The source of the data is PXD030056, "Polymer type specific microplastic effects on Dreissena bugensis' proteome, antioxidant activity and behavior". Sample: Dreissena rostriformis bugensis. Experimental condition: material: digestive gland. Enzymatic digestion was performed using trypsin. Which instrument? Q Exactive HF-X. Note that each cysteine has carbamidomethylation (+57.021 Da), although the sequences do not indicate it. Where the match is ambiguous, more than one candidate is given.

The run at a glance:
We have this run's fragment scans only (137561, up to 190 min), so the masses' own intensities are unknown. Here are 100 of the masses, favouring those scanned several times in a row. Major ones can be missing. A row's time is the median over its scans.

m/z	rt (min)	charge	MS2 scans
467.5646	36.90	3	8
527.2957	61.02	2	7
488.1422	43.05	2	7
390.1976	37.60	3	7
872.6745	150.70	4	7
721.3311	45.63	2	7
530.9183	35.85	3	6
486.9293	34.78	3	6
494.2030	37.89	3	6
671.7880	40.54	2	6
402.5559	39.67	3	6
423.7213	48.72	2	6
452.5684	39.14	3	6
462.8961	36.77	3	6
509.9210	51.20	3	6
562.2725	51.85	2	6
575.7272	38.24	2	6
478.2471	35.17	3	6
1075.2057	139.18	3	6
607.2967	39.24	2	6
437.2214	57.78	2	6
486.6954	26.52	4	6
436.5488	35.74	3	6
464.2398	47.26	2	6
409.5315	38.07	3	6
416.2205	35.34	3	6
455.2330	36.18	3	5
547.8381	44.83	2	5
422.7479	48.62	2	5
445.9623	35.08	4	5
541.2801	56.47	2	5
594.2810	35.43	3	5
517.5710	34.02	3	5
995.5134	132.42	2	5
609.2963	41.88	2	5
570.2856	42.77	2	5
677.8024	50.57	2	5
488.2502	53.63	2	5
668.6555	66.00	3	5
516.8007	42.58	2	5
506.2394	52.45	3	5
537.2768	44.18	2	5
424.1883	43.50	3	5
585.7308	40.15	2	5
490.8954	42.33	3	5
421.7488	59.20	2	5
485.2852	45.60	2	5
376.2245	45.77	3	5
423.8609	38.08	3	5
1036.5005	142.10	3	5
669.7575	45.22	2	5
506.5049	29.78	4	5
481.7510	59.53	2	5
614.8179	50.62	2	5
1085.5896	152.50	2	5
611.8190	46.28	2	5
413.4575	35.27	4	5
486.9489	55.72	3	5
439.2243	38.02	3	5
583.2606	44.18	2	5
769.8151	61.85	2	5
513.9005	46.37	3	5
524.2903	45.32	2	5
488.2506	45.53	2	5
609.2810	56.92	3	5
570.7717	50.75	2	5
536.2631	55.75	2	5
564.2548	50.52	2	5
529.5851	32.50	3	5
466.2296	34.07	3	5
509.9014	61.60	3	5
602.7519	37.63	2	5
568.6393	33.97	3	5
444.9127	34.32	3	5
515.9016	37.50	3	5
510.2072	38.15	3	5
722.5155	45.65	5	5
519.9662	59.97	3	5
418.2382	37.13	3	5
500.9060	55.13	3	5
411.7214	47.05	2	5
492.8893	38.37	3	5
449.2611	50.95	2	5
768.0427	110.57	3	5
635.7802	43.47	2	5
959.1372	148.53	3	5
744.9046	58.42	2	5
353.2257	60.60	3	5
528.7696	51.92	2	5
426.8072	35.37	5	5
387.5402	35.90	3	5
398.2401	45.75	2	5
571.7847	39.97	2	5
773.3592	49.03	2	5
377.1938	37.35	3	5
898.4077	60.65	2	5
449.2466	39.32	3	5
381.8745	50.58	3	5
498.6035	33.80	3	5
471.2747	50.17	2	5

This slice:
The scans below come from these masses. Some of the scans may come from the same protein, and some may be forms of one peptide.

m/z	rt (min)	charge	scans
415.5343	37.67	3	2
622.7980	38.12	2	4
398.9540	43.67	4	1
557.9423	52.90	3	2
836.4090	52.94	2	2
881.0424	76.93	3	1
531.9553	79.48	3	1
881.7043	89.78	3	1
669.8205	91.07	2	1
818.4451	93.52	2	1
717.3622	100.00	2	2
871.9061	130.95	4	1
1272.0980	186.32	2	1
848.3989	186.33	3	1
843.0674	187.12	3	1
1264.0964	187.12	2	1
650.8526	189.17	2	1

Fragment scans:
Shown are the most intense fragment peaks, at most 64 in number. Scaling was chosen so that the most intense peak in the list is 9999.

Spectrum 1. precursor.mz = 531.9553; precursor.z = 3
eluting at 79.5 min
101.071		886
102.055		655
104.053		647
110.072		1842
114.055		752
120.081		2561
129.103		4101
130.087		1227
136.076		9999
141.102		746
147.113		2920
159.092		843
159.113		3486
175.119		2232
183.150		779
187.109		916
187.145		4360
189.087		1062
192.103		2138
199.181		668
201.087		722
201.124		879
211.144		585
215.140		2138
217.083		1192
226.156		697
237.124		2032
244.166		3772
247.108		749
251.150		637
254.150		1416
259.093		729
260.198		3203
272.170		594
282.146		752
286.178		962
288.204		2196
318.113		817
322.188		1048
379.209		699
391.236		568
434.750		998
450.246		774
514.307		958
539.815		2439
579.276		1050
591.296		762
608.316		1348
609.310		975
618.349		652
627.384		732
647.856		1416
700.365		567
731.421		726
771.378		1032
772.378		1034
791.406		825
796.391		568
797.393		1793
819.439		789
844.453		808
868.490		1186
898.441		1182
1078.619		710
Sequences that fit:
#1 (ac)-ASVSEPLHLDKDIK	99%
Peak assignments: 102.055 = imm(E) | 110.072 = imm(H) | 114.055 = b1 | 129.103 = y1-H2O | 130.087 = y1-NH3 | 147.113 = y1 | 201.087 = b2 | 260.198 = y2 | 282.146 = b3-H2O | 434.750 = y7++ | 539.815 = y9++ | 618.349 = y5 | 647.856 = y11++ | 868.490 = y7 | 1078.619 = y9

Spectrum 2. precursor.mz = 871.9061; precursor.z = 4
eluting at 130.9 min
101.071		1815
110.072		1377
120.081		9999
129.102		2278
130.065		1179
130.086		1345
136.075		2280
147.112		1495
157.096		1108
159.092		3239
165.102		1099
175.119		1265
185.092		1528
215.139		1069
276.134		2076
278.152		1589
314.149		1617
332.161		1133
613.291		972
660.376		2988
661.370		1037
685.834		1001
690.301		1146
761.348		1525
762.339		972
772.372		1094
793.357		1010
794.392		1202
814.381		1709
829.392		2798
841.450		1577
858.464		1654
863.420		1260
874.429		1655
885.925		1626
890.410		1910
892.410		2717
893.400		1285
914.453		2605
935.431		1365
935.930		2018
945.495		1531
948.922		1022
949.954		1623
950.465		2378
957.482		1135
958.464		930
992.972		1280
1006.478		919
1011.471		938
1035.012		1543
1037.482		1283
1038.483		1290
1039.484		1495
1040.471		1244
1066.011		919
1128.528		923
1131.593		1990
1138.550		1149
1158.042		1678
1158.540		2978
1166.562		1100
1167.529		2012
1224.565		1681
Sequences that fit: no reliable match

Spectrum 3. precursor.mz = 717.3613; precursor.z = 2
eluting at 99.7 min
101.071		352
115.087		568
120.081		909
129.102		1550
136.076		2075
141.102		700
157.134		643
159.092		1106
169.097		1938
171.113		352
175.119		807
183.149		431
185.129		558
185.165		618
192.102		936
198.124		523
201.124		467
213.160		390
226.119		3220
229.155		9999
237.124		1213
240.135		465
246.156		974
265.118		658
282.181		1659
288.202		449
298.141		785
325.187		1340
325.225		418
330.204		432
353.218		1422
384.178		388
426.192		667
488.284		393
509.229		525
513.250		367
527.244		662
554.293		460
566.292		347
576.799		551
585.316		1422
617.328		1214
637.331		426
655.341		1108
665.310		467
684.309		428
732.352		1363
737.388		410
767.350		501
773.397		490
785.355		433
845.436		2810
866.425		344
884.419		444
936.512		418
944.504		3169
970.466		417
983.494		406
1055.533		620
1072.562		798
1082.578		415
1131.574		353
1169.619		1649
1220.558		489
Sequences that fit:
#1 YTPQVLDELEAR	90%
Peak assignments: 101.071 = imm(Q) | 136.076 = imm(Y) | 175.119 = y1 | 237.124 = a2 | 246.156 = y2 | 265.118 = b2 | 325.187 = internal PQV | 488.284 = y4 | 576.799 = y10-NH3++ | 585.316 = y10++ | 617.328 = y5 | 732.352 = y6 | 845.436 = y7 | 944.504 = y8 | 1055.533 = y9-NH3 | 1072.562 = y9 | 1169.619 = y10

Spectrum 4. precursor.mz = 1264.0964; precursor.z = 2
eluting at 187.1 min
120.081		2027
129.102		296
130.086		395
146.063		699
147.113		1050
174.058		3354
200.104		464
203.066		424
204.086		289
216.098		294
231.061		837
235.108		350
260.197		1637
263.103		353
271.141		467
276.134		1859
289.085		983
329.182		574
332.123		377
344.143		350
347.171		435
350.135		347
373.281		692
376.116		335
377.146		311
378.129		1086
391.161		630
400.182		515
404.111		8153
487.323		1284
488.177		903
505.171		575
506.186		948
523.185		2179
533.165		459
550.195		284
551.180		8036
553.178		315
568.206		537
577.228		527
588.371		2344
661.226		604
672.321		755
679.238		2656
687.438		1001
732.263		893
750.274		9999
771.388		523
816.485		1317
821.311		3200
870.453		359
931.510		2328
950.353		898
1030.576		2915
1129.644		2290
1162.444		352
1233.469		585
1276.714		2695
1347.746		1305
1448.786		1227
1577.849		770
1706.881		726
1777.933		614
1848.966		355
Sequences that fit:
#1 (ac)-MDDFQAAEETAFVVDEVTNIIK	99%
Peak assignments: 120.081 = imm(F) | 129.102 = y1-H2O | 130.086 = y1-NH3 | 146.063 = a1 | 147.113 = y1 | 174.058 = b1 | 200.104 = internal QA | 203.066 = internal DD-CO | 216.098 = internal TN | 231.061 = internal DD | 235.108 = internal DF-CO | 260.197 = y2 | 263.103 = internal DF | 271.141 = internal QAA | 276.134 = internal FQ | 289.085 = b2 | 329.182 = internal TNI | 344.143 = internal VDE | 347.171 = internal FQA | 373.281 = y3 | 376.116 = a3 | 378.129 = internal DDF | 391.161 = internal DFQ | 400.182 = internal QAAE | 404.111 = b3 | 487.323 = y4 | 506.186 = internal DDFQ | 523.185 = a4 | 533.165 = b4-H2O | 551.180 = b4 | 588.371 = y5 | 661.226 = b5-H2O | 679.238 = b5 | 687.438 = y6 | 732.263 = b6-H2O | 750.274 = b6 | 816.485 = y7 | 821.311 = b7 | 931.510 = y8 | 950.353 = b8 | 1030.576 = y9 | 1129.644 = y10 | 1162.444 = b10-H2O | 1233.469 = b11-H2O | 1276.714 = y11 | 1347.746 = y12 | 1448.786 = y13 | 1577.849 = y14 | 1706.881 = y15 | 1777.933 = y16 | 1848.966 = y17

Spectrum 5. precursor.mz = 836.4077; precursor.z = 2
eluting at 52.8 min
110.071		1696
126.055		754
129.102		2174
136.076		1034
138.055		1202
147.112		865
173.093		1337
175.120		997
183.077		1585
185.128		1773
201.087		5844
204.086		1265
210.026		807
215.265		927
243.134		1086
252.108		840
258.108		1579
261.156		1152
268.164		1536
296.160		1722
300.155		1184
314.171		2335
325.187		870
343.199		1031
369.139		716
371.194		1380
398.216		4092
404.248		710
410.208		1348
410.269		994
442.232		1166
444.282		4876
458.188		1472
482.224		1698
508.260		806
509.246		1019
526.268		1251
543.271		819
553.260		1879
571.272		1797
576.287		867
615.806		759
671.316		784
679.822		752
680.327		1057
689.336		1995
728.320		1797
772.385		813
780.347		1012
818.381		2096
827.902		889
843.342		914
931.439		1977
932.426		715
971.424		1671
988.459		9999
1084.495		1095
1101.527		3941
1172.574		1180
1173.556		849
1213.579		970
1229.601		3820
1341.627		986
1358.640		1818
Sequences that fit:
#1 EAIEGAIGGNAYQHNK	99%
Peak assignments: 110.071 = imm(H) | 129.102 = y1-H2O | 136.076 = imm(Y) | 147.112 = y1 | 173.093 = a2 | 183.077 = b2-H2O | 185.128 = internal AI | 201.087 = b2 | 243.134 = internal IE | 252.108 = internal HN | 258.108 = internal EGA | 261.156 = y2 | 296.160 = b3-H2O | 300.155 = internal IEG | 314.171 = b3 | 371.194 = internal AIEG | 398.216 = y3 | 482.224 = b5-H2O | 508.260 = y4-H2O | 509.246 = y4-NH3 | 526.268 = y4 | 553.260 = b6-H2O | 571.272 = b6 | 671.316 = y13-NH3++ | 679.822 = y13++ | 680.327 = y13++ isotope | 689.336 = y5 | 827.902 = precursor-NH3++ | 931.439 = y8 | 971.424 = y9-NH3 | 988.459 = y9 | 1172.574 = y11 | 1229.601 = y12 | 1341.627 = y13-NH3 | 1358.640 = y13

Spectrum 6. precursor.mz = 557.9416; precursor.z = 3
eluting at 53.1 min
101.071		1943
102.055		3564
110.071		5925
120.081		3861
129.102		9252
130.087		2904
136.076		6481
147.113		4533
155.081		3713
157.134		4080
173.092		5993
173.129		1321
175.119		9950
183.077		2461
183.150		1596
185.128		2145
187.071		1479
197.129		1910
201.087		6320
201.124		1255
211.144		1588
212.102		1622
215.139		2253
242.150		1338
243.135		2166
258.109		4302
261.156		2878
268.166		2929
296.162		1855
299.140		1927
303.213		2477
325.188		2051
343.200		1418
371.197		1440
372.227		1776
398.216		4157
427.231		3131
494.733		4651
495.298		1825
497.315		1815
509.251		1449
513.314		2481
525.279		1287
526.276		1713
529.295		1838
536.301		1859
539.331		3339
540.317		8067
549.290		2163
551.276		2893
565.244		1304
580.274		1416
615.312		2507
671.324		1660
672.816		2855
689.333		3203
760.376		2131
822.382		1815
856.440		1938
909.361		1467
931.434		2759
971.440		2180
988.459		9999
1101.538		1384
Same neutral mass as scan 5, in a different charge state and at about the same time. Shared peaks include that scan's b2, y1, y2, y3, y4, y5, y8 and y9.
Sequences that fit:
#1 EAIEGAIGGNAYQHNK	99%
Peak assignments: 101.071 = imm(Q) | 102.055 = a1 | 110.071 = imm(H) | 129.102 = y1-H2O | 130.087 = y1-NH3 | 136.076 = imm(Y) | 147.113 = y1 | 157.134 = internal AI-CO | 173.092 = a2 | 183.077 = b2-H2O | 185.128 = internal AI | 187.071 = internal EG | 201.087 = b2 | 215.139 = internal IE-CO | 242.150 = internal GAI | 243.135 = internal IE | 258.109 = internal EGA | 261.156 = y2 | 296.162 = b3-H2O | 398.216 = y3 | 494.733 = y9++ | 509.251 = y4-NH3 | 526.276 = y4 | 551.276 = y10++ | 615.312 = y12++ | 671.324 = y13-NH3++ | 689.333 = y5 | 760.376 = y6 | 931.434 = y8 | 971.440 = y9-NH3 | 988.459 = y9 | 1101.538 = y10

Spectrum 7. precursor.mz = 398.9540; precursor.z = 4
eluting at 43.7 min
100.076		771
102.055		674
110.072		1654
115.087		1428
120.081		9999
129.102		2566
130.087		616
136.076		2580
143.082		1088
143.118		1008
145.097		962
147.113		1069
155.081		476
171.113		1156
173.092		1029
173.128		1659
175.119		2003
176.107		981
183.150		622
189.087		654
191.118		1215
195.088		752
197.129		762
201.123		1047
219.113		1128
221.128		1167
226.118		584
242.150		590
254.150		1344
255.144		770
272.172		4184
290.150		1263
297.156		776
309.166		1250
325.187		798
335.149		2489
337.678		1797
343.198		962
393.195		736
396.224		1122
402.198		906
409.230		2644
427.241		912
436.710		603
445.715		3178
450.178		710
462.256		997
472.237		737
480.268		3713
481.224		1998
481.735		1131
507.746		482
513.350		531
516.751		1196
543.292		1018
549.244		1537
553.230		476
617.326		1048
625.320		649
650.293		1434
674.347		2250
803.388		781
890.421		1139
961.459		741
Sequences that fit:
#1 ATVAAFAASEGHAHPR	99%
Peak assignments: 102.055 = imm(E) | 110.072 = imm(H) | 115.087 = internal AA-CO | 120.081 = imm(F) | 143.082 = internal AA | 143.118 = internal VA-CO | 145.097 = a2 | 155.081 = b2-H2O | 171.113 = internal VA | 173.092 = b2 | 173.128 = internal TV-CO | 175.119 = y1 | 191.118 = internal AF-CO | 195.088 = internal GH | 201.123 = internal TV | 219.113 = internal AF | 242.150 = internal VAA | 254.150 = b3-H2O | 255.144 = y2-NH3 | 272.172 = y2 | 290.150 = internal AAF | 309.166 = y5++ | 325.187 = b4-H2O | 337.678 = y6++ | 343.198 = b4 | 393.195 = y7-H2O++ | 396.224 = b5-H2O | 402.198 = y7++ | 409.230 = y3 | 436.710 = y8-H2O++ | 445.715 = y8++ | 462.256 = y4-H2O | 480.268 = y4 | 507.746 = y10-H2O++ | 516.751 = y10++ | 543.292 = b6-H2O | 617.326 = y5 | 674.347 = y6 | 803.388 = y7 | 890.421 = y8 | 961.459 = y9

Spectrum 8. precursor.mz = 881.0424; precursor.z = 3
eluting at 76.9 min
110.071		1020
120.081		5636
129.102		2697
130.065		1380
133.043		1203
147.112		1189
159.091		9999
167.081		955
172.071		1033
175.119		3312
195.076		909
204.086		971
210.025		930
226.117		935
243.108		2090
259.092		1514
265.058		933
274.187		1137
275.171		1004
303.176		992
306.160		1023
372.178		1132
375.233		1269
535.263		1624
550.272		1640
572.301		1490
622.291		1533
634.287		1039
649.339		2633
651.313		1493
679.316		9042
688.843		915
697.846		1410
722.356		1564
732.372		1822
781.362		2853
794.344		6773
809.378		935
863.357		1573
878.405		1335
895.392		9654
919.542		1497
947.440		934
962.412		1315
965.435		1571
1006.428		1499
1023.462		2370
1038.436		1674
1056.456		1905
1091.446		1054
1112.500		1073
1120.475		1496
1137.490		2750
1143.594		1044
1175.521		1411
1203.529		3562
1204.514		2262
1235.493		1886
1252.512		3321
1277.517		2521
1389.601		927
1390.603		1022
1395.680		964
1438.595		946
Sequences that fit:
#1 NGAGLHTASSCFWDNQTDGSCTVR	99%
Peak assignments: 110.071 = imm(H) | 120.081 = imm(F) | 133.043 = imm(C(cam)) | 159.091 = imm(W) | 172.071 = b2 | 175.119 = y1 | 243.108 = b3 | 274.187 = y2 | 375.233 = y3 | 535.263 = y4 | 550.272 = b6 | 622.291 = y5 | 634.287 = b7-NH3 | 651.313 = b7 | 679.316 = y6 | 722.356 = b8 | 794.344 = y7 | 809.378 = b9 | 878.405 = b10-H2O | 895.392 = y8 | 1006.428 = y9-NH3 | 1023.462 = y9 | 1038.436 = b11-H2O | 1056.456 = b11 | 1120.475 = y10-NH3 | 1137.490 = y10 | 1175.521 = a12 | 1203.529 = b12 | 1235.493 = y11-NH3 | 1252.512 = y11 | 1389.601 = b13 | 1390.603 = b13 isotope | 1438.595 = y12

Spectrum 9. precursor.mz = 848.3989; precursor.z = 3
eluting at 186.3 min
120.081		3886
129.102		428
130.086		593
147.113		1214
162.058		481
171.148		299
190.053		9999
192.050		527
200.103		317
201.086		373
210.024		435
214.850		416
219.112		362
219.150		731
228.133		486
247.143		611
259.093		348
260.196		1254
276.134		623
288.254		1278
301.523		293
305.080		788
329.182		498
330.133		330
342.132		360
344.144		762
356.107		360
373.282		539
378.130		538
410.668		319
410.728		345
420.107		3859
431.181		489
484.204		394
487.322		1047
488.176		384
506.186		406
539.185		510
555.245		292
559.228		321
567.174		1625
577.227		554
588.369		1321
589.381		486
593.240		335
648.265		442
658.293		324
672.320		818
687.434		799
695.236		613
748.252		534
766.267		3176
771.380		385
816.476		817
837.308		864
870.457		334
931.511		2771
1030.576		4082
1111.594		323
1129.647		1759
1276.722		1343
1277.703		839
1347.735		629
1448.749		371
Relative to scan 4, the neutral mass is about 16.00 Da heavier. Recurring here: scan 4's y5, y6, y7, y8, y9, y10, y11 and y12. Moved by the same mass: scan 4's b1 to 190.053, b2 to 305.080, b3 to 420.107, b4 to 567.174, b5 to 695.236.
Sequences that fit:
#1 (ac)-M(ox)DDFQAAEETAFVVDEVTNIIK	99%
Peak assignments: 120.081 = imm(F) | 129.102 = y1-H2O | 130.086 = y1-NH3 | 147.113 = y1 | 162.058 = a1 | 190.053 = b1 | 200.103 = internal QA | 201.086 = internal AE | 219.112 = internal AF | 219.150 = internal FV-CO | 228.133 = internal NI | 247.143 = internal FV | 259.093 = internal EE | 260.196 = y2 | 276.134 = internal FQ | 305.080 = b2 | 329.182 = internal TNI | 344.144 = internal VDE | 356.107 = b3-CH4SO | 373.282 = y3 | 378.130 = internal DDF | 420.107 = b3 | 487.322 = y4 | 506.186 = internal DDFQ | 567.174 = b4 | 588.369 = y5 | 687.434 = y6 | 695.236 = b5 | 748.252 = b6-H2O | 766.267 = b6 | 816.476 = y7 | 837.308 = b7 | 931.511 = y8 | 1030.576 = y9 | 1129.647 = y10 | 1276.722 = y11 | 1347.735 = y12

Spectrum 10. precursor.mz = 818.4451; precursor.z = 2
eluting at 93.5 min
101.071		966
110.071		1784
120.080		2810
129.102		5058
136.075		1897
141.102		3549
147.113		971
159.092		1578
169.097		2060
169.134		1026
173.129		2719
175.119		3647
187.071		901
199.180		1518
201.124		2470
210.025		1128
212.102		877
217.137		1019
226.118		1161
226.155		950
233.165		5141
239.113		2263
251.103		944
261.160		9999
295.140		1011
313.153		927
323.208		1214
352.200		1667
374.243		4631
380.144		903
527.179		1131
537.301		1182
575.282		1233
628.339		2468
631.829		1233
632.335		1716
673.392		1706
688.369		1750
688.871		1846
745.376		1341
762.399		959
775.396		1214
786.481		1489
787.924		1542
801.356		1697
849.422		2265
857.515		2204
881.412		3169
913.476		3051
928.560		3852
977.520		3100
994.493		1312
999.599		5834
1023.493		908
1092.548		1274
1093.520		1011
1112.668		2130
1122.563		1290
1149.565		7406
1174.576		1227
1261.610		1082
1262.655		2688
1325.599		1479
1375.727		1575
Sequences that fit:
#1 LFLIGDKSNQMLTR	99%
Peak assignments: 101.071 = imm(Q) | 120.080 = imm(F) | 175.119 = y1 | 233.165 = a2 | 261.160 = b2 | 374.243 = b3 | 575.282 = y10++ | 631.829 = y11++ | 632.335 = y11++ isotope | 688.369 = y12++ | 688.871 = y12++ isotope | 762.399 = y6 | 849.422 = y7 | 977.520 = y8 | 1092.548 = y9 | 1149.565 = y10 | 1262.655 = y11 | 1375.727 = y12

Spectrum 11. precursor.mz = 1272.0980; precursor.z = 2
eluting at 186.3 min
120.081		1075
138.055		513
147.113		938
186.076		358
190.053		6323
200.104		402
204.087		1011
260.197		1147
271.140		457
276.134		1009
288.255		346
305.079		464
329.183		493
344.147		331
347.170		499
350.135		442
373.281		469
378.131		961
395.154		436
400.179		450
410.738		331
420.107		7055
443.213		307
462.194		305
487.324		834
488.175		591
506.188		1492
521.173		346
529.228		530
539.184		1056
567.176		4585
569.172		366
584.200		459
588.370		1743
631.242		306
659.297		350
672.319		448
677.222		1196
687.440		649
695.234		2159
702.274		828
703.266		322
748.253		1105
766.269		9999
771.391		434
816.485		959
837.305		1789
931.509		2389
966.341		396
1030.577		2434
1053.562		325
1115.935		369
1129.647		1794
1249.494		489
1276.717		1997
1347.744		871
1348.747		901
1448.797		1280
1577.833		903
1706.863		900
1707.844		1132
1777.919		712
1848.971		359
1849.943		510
Same neutral mass as scan 9, at another charge and at about the same time. Recurring here: scan 9's y5, y6, y7, y8, y9, y10, y11 and y12.
Sequences that fit:
#1 (ac)-M(ox)DDFQAAEETAFVVDEVTNIIK	99%
Peak assignments: 120.081 = imm(F) | 147.113 = y1 | 190.053 = b1 | 200.104 = internal QA | 260.197 = y2 | 271.140 = internal QAA | 276.134 = internal FQ | 305.079 = b2 | 329.183 = internal TNI | 344.147 = internal VDE | 347.170 = internal FQA | 373.281 = y3 | 378.131 = internal DDF | 420.107 = b3 | 443.213 = internal VVDE | 487.324 = y4 | 506.188 = internal DDFQ | 539.184 = a4 | 567.176 = b4 | 588.370 = y5 | 677.222 = b5-H2O | 687.440 = y6 | 695.234 = b5 | 702.274 = b6-CH4SO | 748.253 = b6-H2O | 766.269 = b6 | 816.485 = y7 | 837.305 = b7 | 931.509 = y8 | 966.341 = b8 | 1030.577 = y9 | 1129.647 = y10 | 1276.717 = y11 | 1347.744 = y12 | 1348.747 = y12 isotope | 1448.797 = y13 | 1577.833 = y14 | 1777.919 = y16 | 1848.971 = y17

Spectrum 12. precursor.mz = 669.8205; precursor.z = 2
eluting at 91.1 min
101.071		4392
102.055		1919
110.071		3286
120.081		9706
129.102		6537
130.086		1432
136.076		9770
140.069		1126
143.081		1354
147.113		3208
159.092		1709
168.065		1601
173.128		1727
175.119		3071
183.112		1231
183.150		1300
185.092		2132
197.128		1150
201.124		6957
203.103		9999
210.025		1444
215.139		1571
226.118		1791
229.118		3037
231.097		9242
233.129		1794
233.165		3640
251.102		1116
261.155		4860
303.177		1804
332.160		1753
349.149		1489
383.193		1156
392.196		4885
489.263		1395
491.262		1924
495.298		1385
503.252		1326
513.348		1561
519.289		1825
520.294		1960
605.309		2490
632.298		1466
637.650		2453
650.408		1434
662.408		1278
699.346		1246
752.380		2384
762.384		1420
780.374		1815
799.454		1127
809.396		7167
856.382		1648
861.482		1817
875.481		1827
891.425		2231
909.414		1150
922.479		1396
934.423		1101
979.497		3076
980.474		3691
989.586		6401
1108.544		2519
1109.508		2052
Sequences that fit:
#1 TEEGLGFNVMGGK	99%
Peak assignments: 102.055 = imm(E) | 120.081 = imm(F) | 129.102 = y1-H2O | 130.086 = y1-NH3 | 147.113 = y1 | 203.103 = a2 | 231.097 = b2 | 261.155 = y3 | 392.196 = y4 | 491.262 = y5 | 605.309 = y6 | 752.380 = y7 | 809.396 = y8 | 922.479 = y9 | 979.497 = y10 | 1108.544 = y11

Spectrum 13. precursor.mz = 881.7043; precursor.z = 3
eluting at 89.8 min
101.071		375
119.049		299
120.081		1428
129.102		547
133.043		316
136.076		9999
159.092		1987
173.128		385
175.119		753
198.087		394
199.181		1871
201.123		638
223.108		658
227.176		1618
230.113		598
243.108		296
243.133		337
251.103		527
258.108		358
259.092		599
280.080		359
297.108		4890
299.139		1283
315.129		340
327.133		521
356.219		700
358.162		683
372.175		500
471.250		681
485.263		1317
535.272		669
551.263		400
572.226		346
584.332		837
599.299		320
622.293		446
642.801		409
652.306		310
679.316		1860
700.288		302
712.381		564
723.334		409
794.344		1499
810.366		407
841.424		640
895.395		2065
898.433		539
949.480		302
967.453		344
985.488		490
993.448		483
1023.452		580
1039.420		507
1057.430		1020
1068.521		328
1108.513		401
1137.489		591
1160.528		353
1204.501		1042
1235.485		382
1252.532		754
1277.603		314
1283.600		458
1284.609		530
Sequences that fit:
#1 N(deam)GAGLHTASSCFWDNQTDGSCTVR selected as M+1	90%
Peak assignments: 101.071 = imm(Q) | 120.081 = imm(F) | 133.043 = imm(C(cam)) | 159.092 = imm(W) | 175.119 = y1 | 535.272 = y4 | 551.263 = b6 | 622.293 = y5 | 652.306 = b7 | 679.316 = y6 | 723.334 = b8 | 794.344 = y7 | 810.366 = b9 | 895.395 = y8 | 1023.452 = y9 | 1039.420 = b11-H2O | 1057.430 = b11 | 1137.489 = y10 | 1204.501 = b12 | 1235.485 = y11-NH3 | 1252.532 = y11

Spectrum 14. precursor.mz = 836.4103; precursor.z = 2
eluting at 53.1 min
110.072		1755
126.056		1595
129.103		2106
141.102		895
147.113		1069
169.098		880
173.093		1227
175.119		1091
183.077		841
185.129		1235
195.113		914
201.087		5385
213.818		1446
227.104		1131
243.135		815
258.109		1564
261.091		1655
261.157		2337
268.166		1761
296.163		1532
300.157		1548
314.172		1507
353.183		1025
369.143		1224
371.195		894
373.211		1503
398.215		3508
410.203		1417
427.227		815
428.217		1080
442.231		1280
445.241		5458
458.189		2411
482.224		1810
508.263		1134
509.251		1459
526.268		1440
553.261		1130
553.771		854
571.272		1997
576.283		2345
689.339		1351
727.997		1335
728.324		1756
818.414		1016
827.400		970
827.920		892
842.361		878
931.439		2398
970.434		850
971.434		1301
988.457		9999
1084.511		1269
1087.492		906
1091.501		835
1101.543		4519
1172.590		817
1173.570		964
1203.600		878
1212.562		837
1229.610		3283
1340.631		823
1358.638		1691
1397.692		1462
Same neutral mass as scan 6, in a different charge state and at about the same time. Shared peaks include that scan's y1, y2, y3, y4, y5, y8, y9 and y10.
Sequences that fit:
#1 EAIEGAIGGNAYQHNK	99%
Peak assignments: 110.072 = imm(H) | 129.103 = y1-H2O | 147.113 = y1 | 173.093 = a2 | 183.077 = b2-H2O | 185.129 = internal AI | 201.087 = b2 | 243.135 = internal IE | 258.109 = internal EGA | 261.157 = y2 | 296.163 = b3-H2O | 300.157 = internal IEG | 314.172 = b3 | 371.195 = internal AIEG | 398.215 = y3 | 482.224 = b5-H2O | 508.263 = y4-H2O | 509.251 = y4-NH3 | 526.268 = y4 | 553.261 = b6-H2O | 571.272 = b6 | 689.339 = y5 | 827.400 = precursor-H2O++ | 931.439 = y8 | 971.434 = y9-NH3 | 988.457 = y9 | 1084.511 = y10-NH3 | 1101.543 = y10 | 1172.590 = y11 | 1212.562 = y12-NH3 | 1229.610 = y12 | 1340.631 = y13-H2O | 1358.638 = y13

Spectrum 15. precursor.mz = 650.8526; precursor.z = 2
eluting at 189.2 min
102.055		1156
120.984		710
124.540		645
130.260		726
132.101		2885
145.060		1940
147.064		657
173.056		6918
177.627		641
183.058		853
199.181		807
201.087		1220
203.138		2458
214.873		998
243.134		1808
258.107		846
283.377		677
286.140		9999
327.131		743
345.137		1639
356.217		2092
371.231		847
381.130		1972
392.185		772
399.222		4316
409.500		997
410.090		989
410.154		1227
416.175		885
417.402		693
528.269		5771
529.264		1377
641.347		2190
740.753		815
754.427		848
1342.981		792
Sequences that fit:
#1 (carb)-ELIEIISGAEAL	90%
Peak assignments: 102.055 = imm(E) | 132.101 = y1 | 145.060 = a1 | 173.056 = b1 | 201.087 = internal AE | 203.138 = y2 | 243.134 = internal IE | 258.107 = internal GAE | 286.140 = b2 | 345.137 = internal SGAE | 356.217 = internal LIE | 371.231 = a3 | 399.222 = b3 | 528.269 = b4 | 529.264 = y6-H2O | 641.347 = b5 | 754.427 = b6

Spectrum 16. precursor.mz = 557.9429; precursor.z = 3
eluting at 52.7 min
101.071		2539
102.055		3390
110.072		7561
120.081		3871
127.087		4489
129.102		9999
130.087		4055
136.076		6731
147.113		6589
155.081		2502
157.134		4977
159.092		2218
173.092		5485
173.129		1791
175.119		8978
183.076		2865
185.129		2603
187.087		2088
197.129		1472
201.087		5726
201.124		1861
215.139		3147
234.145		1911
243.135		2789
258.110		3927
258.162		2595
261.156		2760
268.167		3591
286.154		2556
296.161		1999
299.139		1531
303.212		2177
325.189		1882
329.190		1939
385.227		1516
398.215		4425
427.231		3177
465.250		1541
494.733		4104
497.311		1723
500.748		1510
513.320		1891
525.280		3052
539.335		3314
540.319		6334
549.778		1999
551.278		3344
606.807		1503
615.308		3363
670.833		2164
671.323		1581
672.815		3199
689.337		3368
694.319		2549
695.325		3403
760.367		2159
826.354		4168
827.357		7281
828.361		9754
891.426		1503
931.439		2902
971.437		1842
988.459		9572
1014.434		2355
Same neutral mass as scan 14, in a different charge state and at about the same time. Shared peaks include scan 14's b2, y1, y2, y3, y5, y8 and y9.
Sequences that fit:
#1 EAIEGAIGGNAYQHNK	99%
Peak assignments: 101.071 = imm(Q) | 102.055 = a1 | 110.072 = imm(H) | 129.102 = y1-H2O | 130.087 = y1-NH3 | 136.076 = imm(Y) | 147.113 = y1 | 173.092 = a2 | 183.076 = b2-H2O | 201.087 = b2 | 258.110 = internal EGA | 261.156 = y2 | 296.161 = b3-H2O | 398.215 = y3 | 494.733 = y9++ | 551.278 = y10++ | 615.308 = y12++ | 689.337 = y5 | 760.367 = y6 | 931.439 = y8 | 971.437 = y9-NH3 | 988.459 = y9

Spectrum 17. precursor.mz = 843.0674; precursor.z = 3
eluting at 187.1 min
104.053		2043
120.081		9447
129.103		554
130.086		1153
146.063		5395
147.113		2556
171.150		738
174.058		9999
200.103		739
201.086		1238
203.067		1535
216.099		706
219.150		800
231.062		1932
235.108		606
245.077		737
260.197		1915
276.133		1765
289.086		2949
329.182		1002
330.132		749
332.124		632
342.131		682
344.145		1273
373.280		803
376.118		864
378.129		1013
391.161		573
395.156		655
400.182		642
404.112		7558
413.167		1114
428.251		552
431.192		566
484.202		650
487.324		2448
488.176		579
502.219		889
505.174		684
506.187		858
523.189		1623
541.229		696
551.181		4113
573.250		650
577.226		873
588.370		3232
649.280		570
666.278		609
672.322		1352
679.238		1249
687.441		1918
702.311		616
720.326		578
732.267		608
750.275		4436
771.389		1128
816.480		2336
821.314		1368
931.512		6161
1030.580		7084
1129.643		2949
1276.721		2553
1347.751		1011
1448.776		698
Same neutral mass as scan 4, at another charge and at about the same time. Recurring here: that scan's y5, y6, y7, y8, y9, y10, y11 and y12.
Sequences that fit:
#1 (ac)-MDDFQAAEETAFVVDEVTNIIK	99%
Peak assignments: 104.053 = imm(M) | 120.081 = imm(F) | 129.103 = y1-H2O | 130.086 = y1-NH3 | 146.063 = a1 | 147.113 = y1 | 174.058 = b1 | 200.103 = internal QA | 201.086 = internal AE | 203.067 = internal DD-CO | 216.099 = internal TN | 231.062 = internal DD | 245.077 = internal DE | 260.197 = y2 | 276.133 = internal FQ | 289.086 = b2 | 329.182 = internal TNI | 330.132 = internal AEE | 344.145 = internal VDE | 373.280 = y3 | 376.118 = a3 | 378.129 = internal DDF | 391.161 = internal DFQ | 400.182 = internal QAAE | 404.112 = b3 | 428.251 = internal VTNI | 487.324 = y4 | 506.187 = internal DDFQ | 523.189 = a4 | 551.181 = b4 | 588.370 = y5 | 679.238 = b5 | 687.441 = y6 | 732.267 = b6-H2O | 750.275 = b6 | 816.480 = y7 | 821.314 = b7 | 931.512 = y8 | 1030.580 = y9 | 1129.643 = y10 | 1276.721 = y11 | 1347.751 = y12

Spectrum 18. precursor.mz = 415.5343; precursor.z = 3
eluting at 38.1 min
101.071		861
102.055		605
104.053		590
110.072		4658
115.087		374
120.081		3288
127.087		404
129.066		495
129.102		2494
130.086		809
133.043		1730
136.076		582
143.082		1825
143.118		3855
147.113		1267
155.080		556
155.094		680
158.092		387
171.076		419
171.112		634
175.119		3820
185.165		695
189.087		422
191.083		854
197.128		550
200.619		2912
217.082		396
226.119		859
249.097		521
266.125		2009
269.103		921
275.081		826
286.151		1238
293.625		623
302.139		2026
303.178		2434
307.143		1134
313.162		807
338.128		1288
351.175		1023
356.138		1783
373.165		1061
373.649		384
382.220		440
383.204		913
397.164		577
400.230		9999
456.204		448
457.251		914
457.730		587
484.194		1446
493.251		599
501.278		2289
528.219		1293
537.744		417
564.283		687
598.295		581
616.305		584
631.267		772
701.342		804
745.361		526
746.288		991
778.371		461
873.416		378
Sequences that fit:
#1 GLCGGVHASVCK	99%
Peak assignments: 110.072 = imm(H) | 129.102 = y1-H2O | 130.086 = y1-NH3 | 133.043 = imm(C(cam)) | 143.118 = a2 | 147.113 = y1 | 171.112 = b2 | 275.081 = internal CGG | 307.143 = y2 | 351.175 = y6++ | 457.730 = y9++ | 493.251 = y4 | 537.744 = y10++ | 564.283 = y5 | 701.342 = y6

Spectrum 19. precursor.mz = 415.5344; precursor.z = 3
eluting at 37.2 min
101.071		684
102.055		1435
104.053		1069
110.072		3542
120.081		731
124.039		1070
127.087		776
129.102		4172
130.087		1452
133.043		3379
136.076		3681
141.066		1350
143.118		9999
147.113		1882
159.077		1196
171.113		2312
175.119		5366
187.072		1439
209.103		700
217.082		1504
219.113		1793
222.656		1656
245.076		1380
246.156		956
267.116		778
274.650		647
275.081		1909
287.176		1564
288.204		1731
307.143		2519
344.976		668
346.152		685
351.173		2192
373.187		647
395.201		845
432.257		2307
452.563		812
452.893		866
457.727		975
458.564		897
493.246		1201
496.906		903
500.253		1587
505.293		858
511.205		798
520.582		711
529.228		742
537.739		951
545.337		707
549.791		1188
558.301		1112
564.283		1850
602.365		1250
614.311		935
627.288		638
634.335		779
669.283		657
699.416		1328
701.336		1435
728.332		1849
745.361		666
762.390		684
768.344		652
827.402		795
The same precursor as scan 18. Recurring here: that scan's y1, y2, y4, y5, y6, y6++, y9++ and y10++.
Sequences that fit:
#1 GLCGGVHASVCK	99%
Peak assignments: 110.072 = imm(H) | 129.102 = y1-H2O | 130.087 = y1-NH3 | 133.043 = imm(C(cam)) | 143.118 = a2 | 147.113 = y1 | 171.113 = b2 | 275.081 = internal CGG | 307.143 = y2 | 351.173 = y6++ | 395.201 = internal VHAS | 457.727 = y9++ | 493.246 = y4 | 529.228 = y10-NH3++ | 537.739 = y10++ | 564.283 = y5 | 701.336 = y6

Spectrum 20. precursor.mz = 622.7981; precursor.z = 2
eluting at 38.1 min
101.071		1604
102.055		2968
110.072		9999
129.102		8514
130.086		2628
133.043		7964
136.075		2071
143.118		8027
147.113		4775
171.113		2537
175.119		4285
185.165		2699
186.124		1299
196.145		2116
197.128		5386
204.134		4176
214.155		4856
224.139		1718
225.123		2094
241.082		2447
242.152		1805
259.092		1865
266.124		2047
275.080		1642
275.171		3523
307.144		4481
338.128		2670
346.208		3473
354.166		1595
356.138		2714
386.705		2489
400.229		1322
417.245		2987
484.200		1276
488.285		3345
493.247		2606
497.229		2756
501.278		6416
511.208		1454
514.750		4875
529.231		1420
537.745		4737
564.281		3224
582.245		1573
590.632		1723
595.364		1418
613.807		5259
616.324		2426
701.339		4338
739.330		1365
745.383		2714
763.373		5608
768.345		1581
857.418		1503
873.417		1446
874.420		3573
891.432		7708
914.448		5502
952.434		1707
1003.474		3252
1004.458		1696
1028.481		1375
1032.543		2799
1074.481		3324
Same neutral mass as scan 19, in a different charge state. Recurring here: scan 19's b2, y1, y2, y4, y5, y6 and y10++.
Sequences that fit:
#1 GLCGGVHASVCK	99%
Peak assignments: 110.072 = imm(H) | 129.102 = y1-H2O | 130.086 = y1-NH3 | 133.043 = imm(C(cam)) | 143.118 = a2 | 147.113 = y1 | 171.113 = b2 | 275.080 = internal CGG | 307.144 = y2 | 493.247 = y4 | 529.231 = y10-NH3++ | 537.745 = y10++ | 564.281 = y5 | 701.339 = y6 | 914.448 = y9 | 1074.481 = y10

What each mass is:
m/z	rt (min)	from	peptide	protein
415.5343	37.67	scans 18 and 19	GLCGGVHASVCK	ATP synthase subunit gamma (A0A9D4N9K0)
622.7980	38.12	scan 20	GLCGGVHASVCK	ATP synthase subunit gamma (A0A9D4N9K0)
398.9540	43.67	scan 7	ATVAAFAASEGHAHPR	Protein lin-7 homolog (A0A9D4N4V4)
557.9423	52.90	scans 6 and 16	EAIEGAIGGNAYQHNK	Dynein light chain Tctex-type 1 (A0A9D4N882)
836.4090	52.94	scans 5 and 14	EAIEGAIGGNAYQHNK	Dynein light chain Tctex-type 1 (A0A9D4N882)
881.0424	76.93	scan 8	NGAGLHTASSCFWDNQTDGSCTVR	Dynein light chain Tctex-type 1 (A0A9D4N882)
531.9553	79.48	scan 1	(ac)-ASVSEPLHLDKDIK	Protein lin-7 homolog (A0A9D4N4V4)
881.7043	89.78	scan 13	N(deam)GAGLHTASSCFWDNQTDGSCTVR selected as M+1	Dynein light chain Tctex-type 1 (A0A9D4N882)
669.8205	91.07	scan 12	TEEGLGFNVMGGK	Protein lin-7 homolog (A0A9D4N4V4)
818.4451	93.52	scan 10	LFLIGDKSNQMLTR	ATP synthase subunit gamma (A0A9D4N9K0)
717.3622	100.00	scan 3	YTPQVLDELEAR	Protein lin-7 homolog (A0A9D4N4V4)
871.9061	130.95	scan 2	unknown	-
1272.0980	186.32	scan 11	(ac)-M(ox)DDFQAAEETAFVVDEVTNIIK	Dynein light chain Tctex-type 1 (A0A9D4N882)
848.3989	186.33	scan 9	(ac)-M(ox)DDFQAAEETAFVVDEVTNIIK	Dynein light chain Tctex-type 1 (A0A9D4N882)
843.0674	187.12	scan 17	(ac)-MDDFQAAEETAFVVDEVTNIIK	Dynein light chain Tctex-type 1 (A0A9D4N882)
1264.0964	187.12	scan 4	(ac)-MDDFQAAEETAFVVDEVTNIIK	Dynein light chain Tctex-type 1 (A0A9D4N882)
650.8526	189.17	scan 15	(carb)-ELIEIISGAEAL	ATP synthase subunit gamma (A0A9D4N9K0)

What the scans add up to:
- Scans 1, 3, 7 and 12: 4 peptides of Protein lin-7 homolog (DPMN_011334, A0A9D4N4V4, Dreissena polymorpha). These scans cover residues 2-15, 77-92, 99-111 and 173-184 of its 196 residues.
- Scans 4, 5, 6, 8, 9, 11, 13, 14, 16 and 17: 3 peptides of Dynein light chain Tctex-type 1 (DPMN_013075, A0A9D4N882, Dreissena polymorpha). These scans cover residues 1-38 and 73-96 of its 113 residues.
- Scans 10, 15, 18, 19 and 20: 3 peptides of ATP synthase subunit gamma (DPMN_016351, A0A9D4N9K0, Dreissena polymorpha). These scans cover residues 95-106, 122-135 and 278-289 of its 289 residues.